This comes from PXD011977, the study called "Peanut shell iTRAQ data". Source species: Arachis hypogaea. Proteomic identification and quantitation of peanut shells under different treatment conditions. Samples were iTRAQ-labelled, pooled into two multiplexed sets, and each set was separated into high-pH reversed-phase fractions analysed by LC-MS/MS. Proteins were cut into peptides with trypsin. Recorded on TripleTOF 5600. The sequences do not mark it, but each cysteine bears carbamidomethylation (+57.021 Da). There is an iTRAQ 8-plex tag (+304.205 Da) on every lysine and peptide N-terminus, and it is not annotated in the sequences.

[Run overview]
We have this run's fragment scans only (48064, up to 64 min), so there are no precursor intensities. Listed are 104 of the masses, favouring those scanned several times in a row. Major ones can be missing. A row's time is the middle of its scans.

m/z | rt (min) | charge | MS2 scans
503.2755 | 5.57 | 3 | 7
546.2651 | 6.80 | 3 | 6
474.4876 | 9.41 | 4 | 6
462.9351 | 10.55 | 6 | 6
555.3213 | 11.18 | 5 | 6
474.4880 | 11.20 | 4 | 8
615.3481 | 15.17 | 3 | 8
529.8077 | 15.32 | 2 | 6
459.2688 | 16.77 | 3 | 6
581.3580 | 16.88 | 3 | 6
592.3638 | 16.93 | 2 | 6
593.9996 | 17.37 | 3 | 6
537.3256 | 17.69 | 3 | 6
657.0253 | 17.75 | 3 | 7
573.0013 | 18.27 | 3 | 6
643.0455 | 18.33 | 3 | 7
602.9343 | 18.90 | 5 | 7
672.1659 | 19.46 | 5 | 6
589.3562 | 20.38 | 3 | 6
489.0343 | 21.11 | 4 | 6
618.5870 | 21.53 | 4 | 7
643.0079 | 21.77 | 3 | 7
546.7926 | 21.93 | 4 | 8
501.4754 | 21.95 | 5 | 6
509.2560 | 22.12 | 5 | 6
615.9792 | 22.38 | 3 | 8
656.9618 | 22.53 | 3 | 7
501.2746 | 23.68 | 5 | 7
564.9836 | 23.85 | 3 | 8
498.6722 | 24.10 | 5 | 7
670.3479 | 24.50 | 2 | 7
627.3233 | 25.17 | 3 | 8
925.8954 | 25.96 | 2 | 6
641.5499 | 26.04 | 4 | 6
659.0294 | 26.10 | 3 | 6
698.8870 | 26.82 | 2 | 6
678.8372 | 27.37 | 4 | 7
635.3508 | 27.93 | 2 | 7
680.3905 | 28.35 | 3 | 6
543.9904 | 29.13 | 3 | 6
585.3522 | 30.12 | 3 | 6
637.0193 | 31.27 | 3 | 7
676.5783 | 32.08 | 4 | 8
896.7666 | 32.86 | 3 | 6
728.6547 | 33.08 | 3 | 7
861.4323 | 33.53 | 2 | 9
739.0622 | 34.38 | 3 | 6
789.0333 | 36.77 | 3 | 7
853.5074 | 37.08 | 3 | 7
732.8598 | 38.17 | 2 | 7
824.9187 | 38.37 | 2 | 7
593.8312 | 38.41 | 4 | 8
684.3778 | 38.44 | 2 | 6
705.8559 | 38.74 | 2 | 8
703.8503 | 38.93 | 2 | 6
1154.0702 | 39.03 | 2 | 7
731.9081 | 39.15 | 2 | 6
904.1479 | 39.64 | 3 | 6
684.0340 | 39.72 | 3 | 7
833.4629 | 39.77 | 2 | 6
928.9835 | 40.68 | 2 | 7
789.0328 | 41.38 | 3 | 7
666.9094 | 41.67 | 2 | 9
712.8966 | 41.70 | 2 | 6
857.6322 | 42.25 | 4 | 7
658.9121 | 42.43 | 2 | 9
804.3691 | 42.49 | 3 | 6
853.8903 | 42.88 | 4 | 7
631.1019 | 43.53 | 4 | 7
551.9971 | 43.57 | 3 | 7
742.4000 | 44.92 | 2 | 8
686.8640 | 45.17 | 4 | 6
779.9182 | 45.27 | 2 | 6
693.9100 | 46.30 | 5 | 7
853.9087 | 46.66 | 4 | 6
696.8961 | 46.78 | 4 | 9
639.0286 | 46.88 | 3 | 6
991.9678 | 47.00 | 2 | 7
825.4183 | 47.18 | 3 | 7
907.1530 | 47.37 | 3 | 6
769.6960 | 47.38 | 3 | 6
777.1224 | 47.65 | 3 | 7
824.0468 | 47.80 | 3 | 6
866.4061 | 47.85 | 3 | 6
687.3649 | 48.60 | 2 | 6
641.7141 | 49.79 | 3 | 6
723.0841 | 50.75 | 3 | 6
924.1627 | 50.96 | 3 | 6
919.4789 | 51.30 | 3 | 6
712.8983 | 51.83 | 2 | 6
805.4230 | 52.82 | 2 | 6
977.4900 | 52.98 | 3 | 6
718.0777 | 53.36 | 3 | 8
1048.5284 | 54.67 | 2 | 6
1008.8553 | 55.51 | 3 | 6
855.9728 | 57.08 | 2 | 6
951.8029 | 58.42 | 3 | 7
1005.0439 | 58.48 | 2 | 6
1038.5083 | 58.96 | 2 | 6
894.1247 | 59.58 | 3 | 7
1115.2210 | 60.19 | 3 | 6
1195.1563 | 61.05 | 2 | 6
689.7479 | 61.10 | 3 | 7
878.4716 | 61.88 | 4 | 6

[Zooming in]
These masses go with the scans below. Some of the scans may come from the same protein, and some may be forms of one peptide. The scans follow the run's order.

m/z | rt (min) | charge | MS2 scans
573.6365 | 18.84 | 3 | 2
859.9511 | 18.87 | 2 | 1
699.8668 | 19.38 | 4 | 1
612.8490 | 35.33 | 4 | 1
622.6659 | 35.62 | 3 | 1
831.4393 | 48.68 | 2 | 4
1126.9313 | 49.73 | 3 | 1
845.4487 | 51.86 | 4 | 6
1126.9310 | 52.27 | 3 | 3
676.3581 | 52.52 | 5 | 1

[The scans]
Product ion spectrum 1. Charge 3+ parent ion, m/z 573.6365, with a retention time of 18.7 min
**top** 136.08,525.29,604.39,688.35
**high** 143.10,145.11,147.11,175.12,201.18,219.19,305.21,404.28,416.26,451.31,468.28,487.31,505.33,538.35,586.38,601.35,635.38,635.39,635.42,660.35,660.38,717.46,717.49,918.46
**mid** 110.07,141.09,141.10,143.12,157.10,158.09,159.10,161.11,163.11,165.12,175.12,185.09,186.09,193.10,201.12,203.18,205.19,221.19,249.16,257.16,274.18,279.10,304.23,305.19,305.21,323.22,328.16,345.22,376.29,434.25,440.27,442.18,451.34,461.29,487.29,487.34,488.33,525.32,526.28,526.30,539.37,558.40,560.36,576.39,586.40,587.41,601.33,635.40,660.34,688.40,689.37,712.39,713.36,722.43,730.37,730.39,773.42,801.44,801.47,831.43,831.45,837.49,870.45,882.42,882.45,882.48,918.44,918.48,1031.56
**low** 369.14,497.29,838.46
Call: YGYLSTENAAAVR
Chance of being right: 99%
From: Acyl-coenzyme A oxidase (Ahy_A03g015158, A0A445DZS7)
Labelled peaks:
| m/z | ion |
|---|---|
| 136.08 | Y immonium |
| 158.09 | y(1)-NH3 |
| 175.12 | y(1) |
| 257.16 | y(2)-NH3 |
| 274.18 | y(2) |
| 305.21 | intact tag |
| 328.16 | NAAA internal |
| 345.22 | y(3) |
| 416.26 | y(4) |
| 440.27 | a(1) |
| 468.28 | b(1) |
| 525.29 | b(2) |
| 601.35 | y(6) |
| 660.38 | a(3) |
| 688.35 | b(3) |
| 713.36 | y(7)-NH3 |
| 730.39 | y(7) |
| 801.44 | b(4) |
| 831.43 | y(8) |
| 918.46 | y(9) |
| 1031.56 | y(10) |

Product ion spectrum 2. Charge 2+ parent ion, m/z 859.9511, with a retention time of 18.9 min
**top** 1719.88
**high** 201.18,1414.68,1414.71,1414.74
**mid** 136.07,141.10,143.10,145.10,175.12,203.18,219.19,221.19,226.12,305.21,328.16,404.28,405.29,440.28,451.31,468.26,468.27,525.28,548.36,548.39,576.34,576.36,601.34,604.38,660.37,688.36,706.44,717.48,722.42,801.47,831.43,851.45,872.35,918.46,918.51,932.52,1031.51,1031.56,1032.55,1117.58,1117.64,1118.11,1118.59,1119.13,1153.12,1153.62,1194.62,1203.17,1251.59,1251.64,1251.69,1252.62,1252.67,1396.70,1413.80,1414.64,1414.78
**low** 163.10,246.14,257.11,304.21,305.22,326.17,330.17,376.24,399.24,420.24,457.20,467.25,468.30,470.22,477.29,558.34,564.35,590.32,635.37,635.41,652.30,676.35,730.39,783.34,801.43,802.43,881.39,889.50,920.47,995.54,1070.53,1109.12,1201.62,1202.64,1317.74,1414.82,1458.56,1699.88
Same neutral mass as scan 1, at another charge and at about the same time. Shared peaks include that scan's b(3), b(4), y(1), y(6), y(7), y(8), y(9) and y(10).
Call: YGYLSTENAAAVR
Chance of being right: 99%
From: Acyl-coenzyme A oxidase (Ahy_A03g015158, A0A445DZS7)
Labelled peaks:
| m/z | ion |
|---|---|
| 175.12 | y(1) |
| 399.24 | y(4)-NH3 |
| 440.28 | a(1) |
| 468.27 | b(1) |
| 601.34 | y(6) |
| 660.37 | a(3) |
| 688.36 | b(3) |
| 730.39 | y(7) |
| 801.43 | b(4) |
| 831.43 | y(8) |
| 851.45 | p-NH3²⁺ |
| 918.46 | y(9) |
| 1031.56 | y(10) |
| 1118.59 | b(7) |
| 1194.62 | y(11) |
| 1251.64 | y(12) |

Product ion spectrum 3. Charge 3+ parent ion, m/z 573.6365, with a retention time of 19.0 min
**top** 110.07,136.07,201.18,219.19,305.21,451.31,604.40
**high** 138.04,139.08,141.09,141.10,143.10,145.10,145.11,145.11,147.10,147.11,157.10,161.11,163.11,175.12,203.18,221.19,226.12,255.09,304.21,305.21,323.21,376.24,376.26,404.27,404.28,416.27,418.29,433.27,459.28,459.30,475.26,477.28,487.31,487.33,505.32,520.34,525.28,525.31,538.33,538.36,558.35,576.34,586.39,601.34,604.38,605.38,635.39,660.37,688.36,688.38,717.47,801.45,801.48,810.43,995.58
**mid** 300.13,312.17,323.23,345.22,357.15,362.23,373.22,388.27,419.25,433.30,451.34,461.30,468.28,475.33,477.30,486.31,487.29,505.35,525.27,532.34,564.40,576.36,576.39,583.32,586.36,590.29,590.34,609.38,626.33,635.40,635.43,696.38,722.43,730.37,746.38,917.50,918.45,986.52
The same precursor as scan 1 and at about the same time. Recurring here: that scan's b(1), b(3), b(4), y(1), y(3), y(6), y(7) and y(9).
Call: YGYLSTENAAAVR
Chance of being right: 90%
From: Acyl-coenzyme A oxidase (Ahy_A03g015158, A0A445DZS7)
Labelled peaks:
| m/z | ion |
|---|---|
| 136.07 | Y immonium |
| 175.12 | y(1) |
| 305.21 | intact tag |
| 345.22 | y(3) |
| 468.28 | b(1) |
| 487.29 | y(5) |
| 525.31 | b(2) |
| 601.34 | y(6) |
| 626.33 | y(12)²⁺ |
| 660.37 | a(3) |
| 688.36 | b(3) |
| 730.37 | y(7) |
| 801.45 | b(4) |
| 918.45 | y(9) |

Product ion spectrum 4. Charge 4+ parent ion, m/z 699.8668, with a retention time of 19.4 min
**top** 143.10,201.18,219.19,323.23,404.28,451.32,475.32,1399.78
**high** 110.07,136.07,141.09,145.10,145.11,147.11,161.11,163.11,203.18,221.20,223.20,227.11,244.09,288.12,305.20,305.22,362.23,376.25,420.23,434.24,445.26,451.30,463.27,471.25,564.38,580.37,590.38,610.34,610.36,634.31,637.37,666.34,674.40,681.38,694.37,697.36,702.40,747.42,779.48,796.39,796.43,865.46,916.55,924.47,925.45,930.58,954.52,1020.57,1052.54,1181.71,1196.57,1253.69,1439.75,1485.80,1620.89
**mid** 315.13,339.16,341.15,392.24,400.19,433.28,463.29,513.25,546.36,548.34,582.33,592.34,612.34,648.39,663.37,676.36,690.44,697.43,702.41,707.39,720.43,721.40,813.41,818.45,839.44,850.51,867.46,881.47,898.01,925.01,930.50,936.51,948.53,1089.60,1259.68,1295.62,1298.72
Call: ASFADQQMQVQENVHSQIK
Chance of being right: 99%
From: SET domain-containing protein (Ahy_A10g046798, A0A445B0J6)
Labelled peaks:
| m/z | ion |
|---|---|
| 110.07 | H immonium |
| 376.25 | b(1) |
| 445.26 | b(2)-H2O |
| 451.32 | y(1) |
| 463.27 | b(2) |
| 592.34 | b(3)-H2O |
| 610.36 | b(3) |
| 663.37 | b(4)-H2O |
| 681.38 | b(4) |
| 779.48 | y(4) |
| 796.43 | b(5) |
| 916.55 | y(5) |
| 924.47 | b(6) |
| 1052.54 | b(7) |
| 1485.80 | y(10) |

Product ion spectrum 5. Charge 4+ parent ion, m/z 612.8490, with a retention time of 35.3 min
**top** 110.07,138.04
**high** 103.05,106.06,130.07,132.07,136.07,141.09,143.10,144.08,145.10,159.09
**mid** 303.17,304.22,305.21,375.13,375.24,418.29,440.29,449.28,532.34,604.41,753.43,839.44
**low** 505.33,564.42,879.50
Call: unknown

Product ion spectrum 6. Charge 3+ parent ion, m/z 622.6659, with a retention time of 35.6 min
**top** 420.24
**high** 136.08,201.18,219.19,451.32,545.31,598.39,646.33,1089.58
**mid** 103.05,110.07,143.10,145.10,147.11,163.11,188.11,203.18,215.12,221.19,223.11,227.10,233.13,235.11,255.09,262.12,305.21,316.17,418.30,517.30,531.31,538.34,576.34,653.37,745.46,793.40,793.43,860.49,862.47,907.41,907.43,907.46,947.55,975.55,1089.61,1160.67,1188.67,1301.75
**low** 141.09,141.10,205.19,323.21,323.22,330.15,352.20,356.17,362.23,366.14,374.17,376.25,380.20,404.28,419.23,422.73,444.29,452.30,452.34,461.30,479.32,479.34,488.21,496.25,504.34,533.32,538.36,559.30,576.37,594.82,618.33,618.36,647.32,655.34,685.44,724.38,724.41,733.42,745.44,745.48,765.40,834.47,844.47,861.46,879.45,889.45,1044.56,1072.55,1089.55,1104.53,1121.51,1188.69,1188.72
Call: DPEFNVDFFK
Chance of being right: 99%
From: SUMO-activating enzyme subunit (Ahy_B08g089835, A0A444XYY5)
Labelled peaks:
| m/z | ion |
|---|---|
| 305.21 | intact tag |
| 420.24 | b(1) |
| 451.32 | y(1) |
| 488.21 | PEFN internal |
| 517.30 | b(2) |
| 598.39 | y(2) |
| 618.33 | a(3) |
| 646.33 | b(3) |
| 745.46 | y(3) |
| 765.40 | a(4) |
| 793.40 | b(4) |
| 860.49 | y(4) |
| 879.45 | a(5) |
| 889.45 | b(5)-H2O |
| 907.46 | b(5) |
| 1104.53 | b(7)-NH3 |

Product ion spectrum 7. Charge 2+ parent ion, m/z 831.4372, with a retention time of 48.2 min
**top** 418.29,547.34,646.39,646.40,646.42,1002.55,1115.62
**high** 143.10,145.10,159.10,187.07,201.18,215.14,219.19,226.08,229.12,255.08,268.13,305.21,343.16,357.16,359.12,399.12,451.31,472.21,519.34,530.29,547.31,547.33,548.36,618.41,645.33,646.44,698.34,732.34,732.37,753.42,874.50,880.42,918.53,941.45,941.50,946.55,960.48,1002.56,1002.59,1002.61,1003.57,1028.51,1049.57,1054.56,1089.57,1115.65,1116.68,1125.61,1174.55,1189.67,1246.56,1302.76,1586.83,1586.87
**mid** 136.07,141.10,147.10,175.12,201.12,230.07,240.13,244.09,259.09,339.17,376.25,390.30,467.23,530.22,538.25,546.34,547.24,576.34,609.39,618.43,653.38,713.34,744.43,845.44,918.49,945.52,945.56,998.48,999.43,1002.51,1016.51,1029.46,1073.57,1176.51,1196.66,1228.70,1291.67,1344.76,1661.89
Call: IEVPMAGILDNEG
Chance of being right: 99%
From: CP-type G domain-containing protein (Ahy_B09g099618, A0A444XU96)
Labelled peaks:
| m/z | ion |
|---|---|
| 187.07 | y(2)-H2O |
| 305.21 | intact tag |
| 357.16 | PMAG internal |
| 359.12 | DNE internal |
| 390.30 | a(1) |
| 418.29 | b(1) |
| 472.21 | LDNE internal |
| 519.34 | a(2) |
| 530.22 | y(5)-NH3 |
| 547.24 | y(5) |
| 547.34 | b(2) |
| 618.41 | a(3) |
| 646.40 | b(3) |
| 874.50 | b(5) |
| 999.43 | y(10)-NH3 |
| 1002.56 | b(7) |
| 1115.65 | b(8) |
| 1586.83 | b(12) |

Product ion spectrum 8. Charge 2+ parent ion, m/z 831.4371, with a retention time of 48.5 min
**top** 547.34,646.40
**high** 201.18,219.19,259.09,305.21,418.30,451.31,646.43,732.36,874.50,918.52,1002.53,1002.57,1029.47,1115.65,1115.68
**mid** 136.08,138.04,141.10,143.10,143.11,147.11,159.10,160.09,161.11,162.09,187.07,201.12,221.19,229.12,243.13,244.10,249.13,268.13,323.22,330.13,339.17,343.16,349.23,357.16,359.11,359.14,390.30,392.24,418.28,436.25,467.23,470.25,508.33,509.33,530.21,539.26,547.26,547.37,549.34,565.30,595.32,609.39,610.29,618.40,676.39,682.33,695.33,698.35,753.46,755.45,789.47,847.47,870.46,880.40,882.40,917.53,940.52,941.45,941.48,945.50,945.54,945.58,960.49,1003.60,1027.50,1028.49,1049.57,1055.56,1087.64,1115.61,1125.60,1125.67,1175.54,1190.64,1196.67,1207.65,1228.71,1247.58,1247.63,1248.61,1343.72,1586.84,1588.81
The same precursor as scan 7 and at about the same time. Recurring here: that scan's b(1), b(2), b(3), b(5), b(7), b(8) and b(12).
Call: IEVPMAGILDNEG
Chance of being right: 99%
From: CP-type G domain-containing protein (Ahy_B09g099618, A0A444XU96)
Labelled peaks:
| m/z | ion |
|---|---|
| 187.07 | y(2)-H2O |
| 343.16 | LDN internal |
| 390.30 | a(1) |
| 418.30 | b(1) |
| 530.21 | y(5)-NH3 |
| 547.34 | b(2) |
| 646.40 | b(3) |
| 874.50 | b(5) |
| 945.54 | b(6) |
| 1002.57 | b(7) |
| 1115.65 | b(8) |
| 1228.71 | b(9) |
| 1586.84 | b(12) |

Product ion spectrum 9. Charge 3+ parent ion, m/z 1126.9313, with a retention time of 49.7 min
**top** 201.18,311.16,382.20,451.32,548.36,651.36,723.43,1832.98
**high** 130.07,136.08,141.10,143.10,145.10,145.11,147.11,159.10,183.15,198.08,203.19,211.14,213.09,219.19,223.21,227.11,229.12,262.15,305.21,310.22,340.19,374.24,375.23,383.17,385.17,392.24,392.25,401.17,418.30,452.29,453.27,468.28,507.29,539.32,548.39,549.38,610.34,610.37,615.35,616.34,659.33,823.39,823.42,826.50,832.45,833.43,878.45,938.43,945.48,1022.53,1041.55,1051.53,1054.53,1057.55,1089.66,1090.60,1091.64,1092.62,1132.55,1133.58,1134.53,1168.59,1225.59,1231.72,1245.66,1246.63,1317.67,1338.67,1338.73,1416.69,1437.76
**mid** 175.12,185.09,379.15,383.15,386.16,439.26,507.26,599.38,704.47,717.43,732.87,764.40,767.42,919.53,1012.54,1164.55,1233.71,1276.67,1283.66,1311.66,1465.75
Call: YAAISQDN(deam)GLVPIVEPEILLDGDHPIER
Chance of being right: 50%
Could also be: YAAISQ(deam)DNGLVPIVEPEILLDGDHPIER - 35%
From: Fructose-bisphosphate aldolase (Ahy_B09g099913, A0A444XV97)
Labelled peaks for the first candidate:
| m/z | ion |
|---|---|
| 136.08 | Y immonium |
| 175.12 | y(1) |
| 340.19 | PEI internal |
| 401.17 | DN(deam)GL internal |
| 453.27 | PEIL internal |
| 468.28 | b(1) |
| 539.32 | b(2) |
| 610.34 | b(3) |
| 651.36 | y(5) |
| 723.43 | b(4) |
| 823.39 | y(7) |
| 938.43 | y(8) |
| 1012.54 | y(18)-NH3²⁺ |
| 1051.53 | y(9) |
| 1168.59 | b(8) |
| 1225.59 | b(9) |
| 1276.67 | y(23)-NH3²⁺ |
| 1338.67 | b(10) |
| 1437.76 | b(11) |

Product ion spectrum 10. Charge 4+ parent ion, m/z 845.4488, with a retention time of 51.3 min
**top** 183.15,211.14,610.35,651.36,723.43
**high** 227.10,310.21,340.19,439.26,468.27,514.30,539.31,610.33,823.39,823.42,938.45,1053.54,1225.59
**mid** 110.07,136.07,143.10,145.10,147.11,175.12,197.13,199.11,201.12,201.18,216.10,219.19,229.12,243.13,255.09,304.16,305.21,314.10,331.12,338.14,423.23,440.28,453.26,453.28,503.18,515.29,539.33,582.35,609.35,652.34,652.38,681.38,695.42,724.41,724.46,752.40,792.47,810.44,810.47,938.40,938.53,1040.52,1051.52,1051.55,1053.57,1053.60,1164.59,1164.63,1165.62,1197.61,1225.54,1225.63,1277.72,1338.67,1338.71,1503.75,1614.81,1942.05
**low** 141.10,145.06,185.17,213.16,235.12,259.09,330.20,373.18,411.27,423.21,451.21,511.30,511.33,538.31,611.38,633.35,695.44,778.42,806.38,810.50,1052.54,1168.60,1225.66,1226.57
Call: YAAISQDN(deam)GLVPIVEPEILLDGDHPIER
Chance of being right: 95%
From: Fructose-bisphosphate aldolase (Ahy_B09g099913, A0A444XV97)
Labelled peaks:
| m/z | ion |
|---|---|
| 110.07 | H immonium |
| 136.07 | Y immonium |
| 175.12 | y(1) |
| 183.15 | PI-CO internal |
| 185.17 | LV-CO internal |
| 197.13 | VP internal |
| 199.11 | EP-CO internal |
| 201.12 | IS internal |
| 211.14 | PI internal |
| 213.16 | LV internal |
| 216.10 | SQ internal |
| 227.10 | EP internal |
| 229.12 | VE internal |
| 235.12 | HP internal |
| 243.13 | EI internal |
| 304.16 | y(2) |
| 310.21 | LVP internal |
| 331.12 | SQD internal |
| 340.19 | PEI internal |
| 439.26 | PIVE internal |
| 440.28 | a(1) |
| 468.27 | b(1) |
| 511.33 | a(2) |
| 514.30 | y(4) |
| 539.31 | b(2) |
| 582.35 | a(3) |
| 610.35 | b(3) |
| 633.35 | y(5)-H2O |
| 651.36 | y(5) |
| 681.38 | PEILLD internal |
| 695.44 | a(4) |
| 723.43 | b(4) |
| 752.40 | y(13)²⁺ |
| 792.47 | b(5)-H2O |
| 806.38 | y(7)-NH3 |
| 810.47 | b(5) |
| 823.42 | y(7) |
| 938.45 | y(8) |
| 938.53 | b(6) |
| 1051.52 | y(9) |
| 1053.54 | b(7) |
| 1164.59 | y(10) |
| 1168.60 | b(8) |
| 1197.61 | a(9) |
| 1225.59 | b(9) |
| 1338.67 | b(10) |
| 1614.81 | y(14)-H2O |
| 1942.05 | y(17) |

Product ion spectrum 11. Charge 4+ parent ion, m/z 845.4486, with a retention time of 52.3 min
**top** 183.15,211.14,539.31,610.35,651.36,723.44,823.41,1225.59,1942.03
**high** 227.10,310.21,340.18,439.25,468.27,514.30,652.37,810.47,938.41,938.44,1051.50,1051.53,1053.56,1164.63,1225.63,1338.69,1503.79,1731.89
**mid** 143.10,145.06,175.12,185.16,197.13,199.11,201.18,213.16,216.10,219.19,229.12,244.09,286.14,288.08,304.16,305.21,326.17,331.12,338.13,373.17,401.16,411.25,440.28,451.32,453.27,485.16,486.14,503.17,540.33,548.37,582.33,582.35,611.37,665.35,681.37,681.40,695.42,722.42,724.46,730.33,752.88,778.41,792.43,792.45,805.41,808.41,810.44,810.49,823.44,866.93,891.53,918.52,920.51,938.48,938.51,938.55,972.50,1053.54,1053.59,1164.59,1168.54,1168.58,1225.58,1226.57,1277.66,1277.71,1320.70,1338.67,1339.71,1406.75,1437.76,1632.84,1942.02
Same precursor as scan 10. Recurring here: that scan's y(2), y(4), y(5), y(7), y(8), y(9), y(10) and y(17).
Call: YAAISQDN(deam)GLVPIVEPEILLDGDHPIER
Chance of being right: 98%
From: Fructose-bisphosphate aldolase (Ahy_B09g099913, A0A444XV97)
Labelled peaks:
| m/z | ion |
|---|---|
| 175.12 | y(1) |
| 183.15 | PI-CO internal |
| 185.16 | LV-CO internal |
| 199.11 | EP-CO internal |
| 211.14 | PI internal |
| 213.16 | LV internal |
| 216.10 | SQ internal |
| 227.10 | EP internal |
| 229.12 | VE internal |
| 244.09 | QD internal |
| 286.14 | N(deam)GL internal |
| 288.08 | DN(deam)G internal |
| 304.16 | y(2) |
| 310.21 | LVP internal |
| 326.17 | VEP internal |
| 331.12 | SQD internal |
| 340.18 | PEI internal |
| 401.16 | DN(deam)GL internal |
| 439.25 | PIVE internal |
| 440.28 | a(1) |
| 453.27 | PEIL internal |
| 468.27 | b(1) |
| 514.30 | y(4) |
| 539.31 | b(2) |
| 582.35 | a(3) |
| 610.35 | b(3) |
| 651.36 | y(5) |
| 665.35 | PIVEPE internal |
| 723.44 | b(4) |
| 792.45 | b(5)-H2O |
| 805.41 | y(7)-H2O |
| 808.41 | y(14)-NH3²⁺ |
| 810.47 | b(5) |
| 823.41 | y(7) |
| 920.51 | b(6)-H2O |
| 938.44 | y(8) |
| 938.51 | b(6) |
| 1051.53 | y(9) |
| 1053.56 | b(7) |
| 1164.59 | y(10) |
| 1168.58 | b(8) |
| 1225.59 | b(9) |
| 1277.66 | y(11) |
| 1320.70 | b(10)-H2O |
| 1338.69 | b(10) |
| 1406.75 | y(12) |
| 1437.76 | b(11) |
| 1503.79 | y(13) |
| 1632.84 | y(14) |
| 1731.89 | y(15) |
| 1942.03 | y(17) |

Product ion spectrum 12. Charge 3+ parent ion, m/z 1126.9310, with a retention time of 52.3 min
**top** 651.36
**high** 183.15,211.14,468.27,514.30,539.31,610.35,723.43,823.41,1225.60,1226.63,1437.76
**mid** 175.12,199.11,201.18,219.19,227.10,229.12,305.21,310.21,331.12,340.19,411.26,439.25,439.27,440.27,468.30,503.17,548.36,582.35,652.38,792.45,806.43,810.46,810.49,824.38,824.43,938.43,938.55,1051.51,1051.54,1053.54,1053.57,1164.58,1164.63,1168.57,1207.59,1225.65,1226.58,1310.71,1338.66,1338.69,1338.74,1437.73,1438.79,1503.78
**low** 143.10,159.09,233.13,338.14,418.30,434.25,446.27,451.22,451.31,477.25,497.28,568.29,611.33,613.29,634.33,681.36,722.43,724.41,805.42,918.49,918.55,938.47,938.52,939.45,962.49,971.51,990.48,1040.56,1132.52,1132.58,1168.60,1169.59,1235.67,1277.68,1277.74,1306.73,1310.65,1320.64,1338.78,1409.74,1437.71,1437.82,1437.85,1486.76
The same neutral mass as scan 10, at another charge. Recurring here: that scan's b(10), y(1), y(4), y(5), y(7), y(8), y(9) and y(10).
Call: YAAISQDN(deam)GLVPIVEPEILLDGDHPIER
Chance of being right: 98%
From: Fructose-bisphosphate aldolase (Ahy_B09g099913, A0A444XV97)
Labelled peaks:
| m/z | ion |
|---|---|
| 175.12 | y(1) |
| 183.15 | PI-CO internal |
| 199.11 | EP-CO internal |
| 211.14 | PI internal |
| 227.10 | EP internal |
| 229.12 | VE internal |
| 310.21 | LVP internal |
| 331.12 | SQD internal |
| 340.19 | PEI internal |
| 468.27 | b(1) |
| 497.28 | y(4)-NH3 |
| 514.30 | y(4) |
| 539.31 | b(2) |
| 582.35 | a(3) |
| 610.35 | b(3) |
| 634.33 | y(5)-NH3 |
| 651.36 | y(5) |
| 723.43 | b(4) |
| 792.45 | b(5)-H2O |
| 810.46 | b(5) |
| 823.41 | y(7) |
| 938.43 | y(8) |
| 938.52 | b(6) |
| 971.51 | y(17)²⁺ |
| 1051.51 | y(9) |
| 1053.54 | b(7) |
| 1164.58 | y(10) |
| 1168.57 | b(8) |
| 1207.59 | b(9)-H2O |
| 1225.60 | b(9) |
| 1277.68 | y(11) |
| 1338.69 | b(10) |
| 1437.76 | b(11) |
| 1486.76 | y(13)-NH3 |
| 1503.78 | y(13) |

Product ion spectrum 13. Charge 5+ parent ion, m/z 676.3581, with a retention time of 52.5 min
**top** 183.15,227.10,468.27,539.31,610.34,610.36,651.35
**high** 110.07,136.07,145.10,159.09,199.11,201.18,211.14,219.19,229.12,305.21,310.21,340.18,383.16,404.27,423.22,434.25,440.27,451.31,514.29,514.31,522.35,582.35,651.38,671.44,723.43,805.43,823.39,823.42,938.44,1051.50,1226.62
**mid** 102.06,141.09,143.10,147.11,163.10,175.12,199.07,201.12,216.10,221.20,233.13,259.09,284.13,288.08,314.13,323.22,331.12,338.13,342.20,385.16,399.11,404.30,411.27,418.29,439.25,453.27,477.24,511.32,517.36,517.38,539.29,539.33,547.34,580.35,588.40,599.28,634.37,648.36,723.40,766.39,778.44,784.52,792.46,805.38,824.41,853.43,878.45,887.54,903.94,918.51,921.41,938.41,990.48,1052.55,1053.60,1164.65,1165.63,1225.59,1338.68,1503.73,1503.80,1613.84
Relative to scan 11, this peptide measures about 1.01 Da lighter. The peaks in common include that scan's b(1), b(2), b(4), y(5), y(7), y(8) and y(13).
Call: YAAISQDNGLVPIVEPEILLDGDHPIER
Chance of being right: 90%
From: Fructose-bisphosphate aldolase (Ahy_B09g099913, A0A444XV97)
Labelled peaks:
| m/z | ion |
|---|---|
| 102.06 | E immonium |
| 110.07 | H immonium |
| 136.07 | Y immonium |
| 288.08 | DGD internal |
| 305.21 | intact tag |
| 310.21 | LVP internal |
| 340.18 | PEI internal |
| 439.25 | PIVE internal |
| 468.27 | b(1) |
| 477.24 | HPIE internal |
| 511.32 | a(2) |
| 539.31 | b(2) |
| 582.35 | a(3) |
| 610.36 | b(3) |
| 651.35 | y(5) |
| 723.43 | b(4) |
| 766.39 | y(6) |
| 792.46 | b(5)-H2O |
| 805.38 | y(7)-H2O |
| 823.39 | y(7) |
| 921.41 | y(8)-NH3 |
| 938.44 | y(8) |
| 1051.50 | y(9) |
| 1503.80 | y(13) |

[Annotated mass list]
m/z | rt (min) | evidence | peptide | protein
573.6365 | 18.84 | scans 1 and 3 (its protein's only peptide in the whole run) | YGYLSTENAAAVR | Acyl-coenzyme A oxidase (A0A445DZS7) (rests on one peptide)
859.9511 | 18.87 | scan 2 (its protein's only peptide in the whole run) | YGYLSTENAAAVR | Acyl-coenzyme A oxidase (A0A445DZS7) (rests on one peptide)
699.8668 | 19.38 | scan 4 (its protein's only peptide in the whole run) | ASFADQQMQVQENVHSQIK | SET domain-containing protein (A0A445B0J6) (rests on one peptide)
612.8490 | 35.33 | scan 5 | no label | -
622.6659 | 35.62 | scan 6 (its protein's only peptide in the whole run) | DPEFNVDFFK | SUMO-activating enzyme subunit (A0A444XYY5) (rests on one peptide)
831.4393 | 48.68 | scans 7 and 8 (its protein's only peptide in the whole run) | IEVPMAGILDNEG | CP-type G domain-containing protein (A0A444XU96) (rests on one peptide)
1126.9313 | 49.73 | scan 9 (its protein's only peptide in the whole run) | YAAISQDN(deam)GLVPIVEPEILLDGDHPIER (site uncertain) | Fructose-bisphosphate aldolase (A0A444XV97) (rests on one peptide)
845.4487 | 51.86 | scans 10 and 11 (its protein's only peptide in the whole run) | YAAISQDN(deam)GLVPIVEPEILLDGDHPIER | Fructose-bisphosphate aldolase (A0A444XV97) (rests on one peptide)
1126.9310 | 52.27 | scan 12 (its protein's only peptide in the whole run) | YAAISQDN(deam)GLVPIVEPEILLDGDHPIER | Fructose-bisphosphate aldolase (A0A444XV97) (rests on one peptide)
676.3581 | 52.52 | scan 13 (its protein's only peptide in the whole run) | YAAISQDNGLVPIVEPEILLDGDHPIER | Fructose-bisphosphate aldolase (A0A444XV97) (rests on one peptide)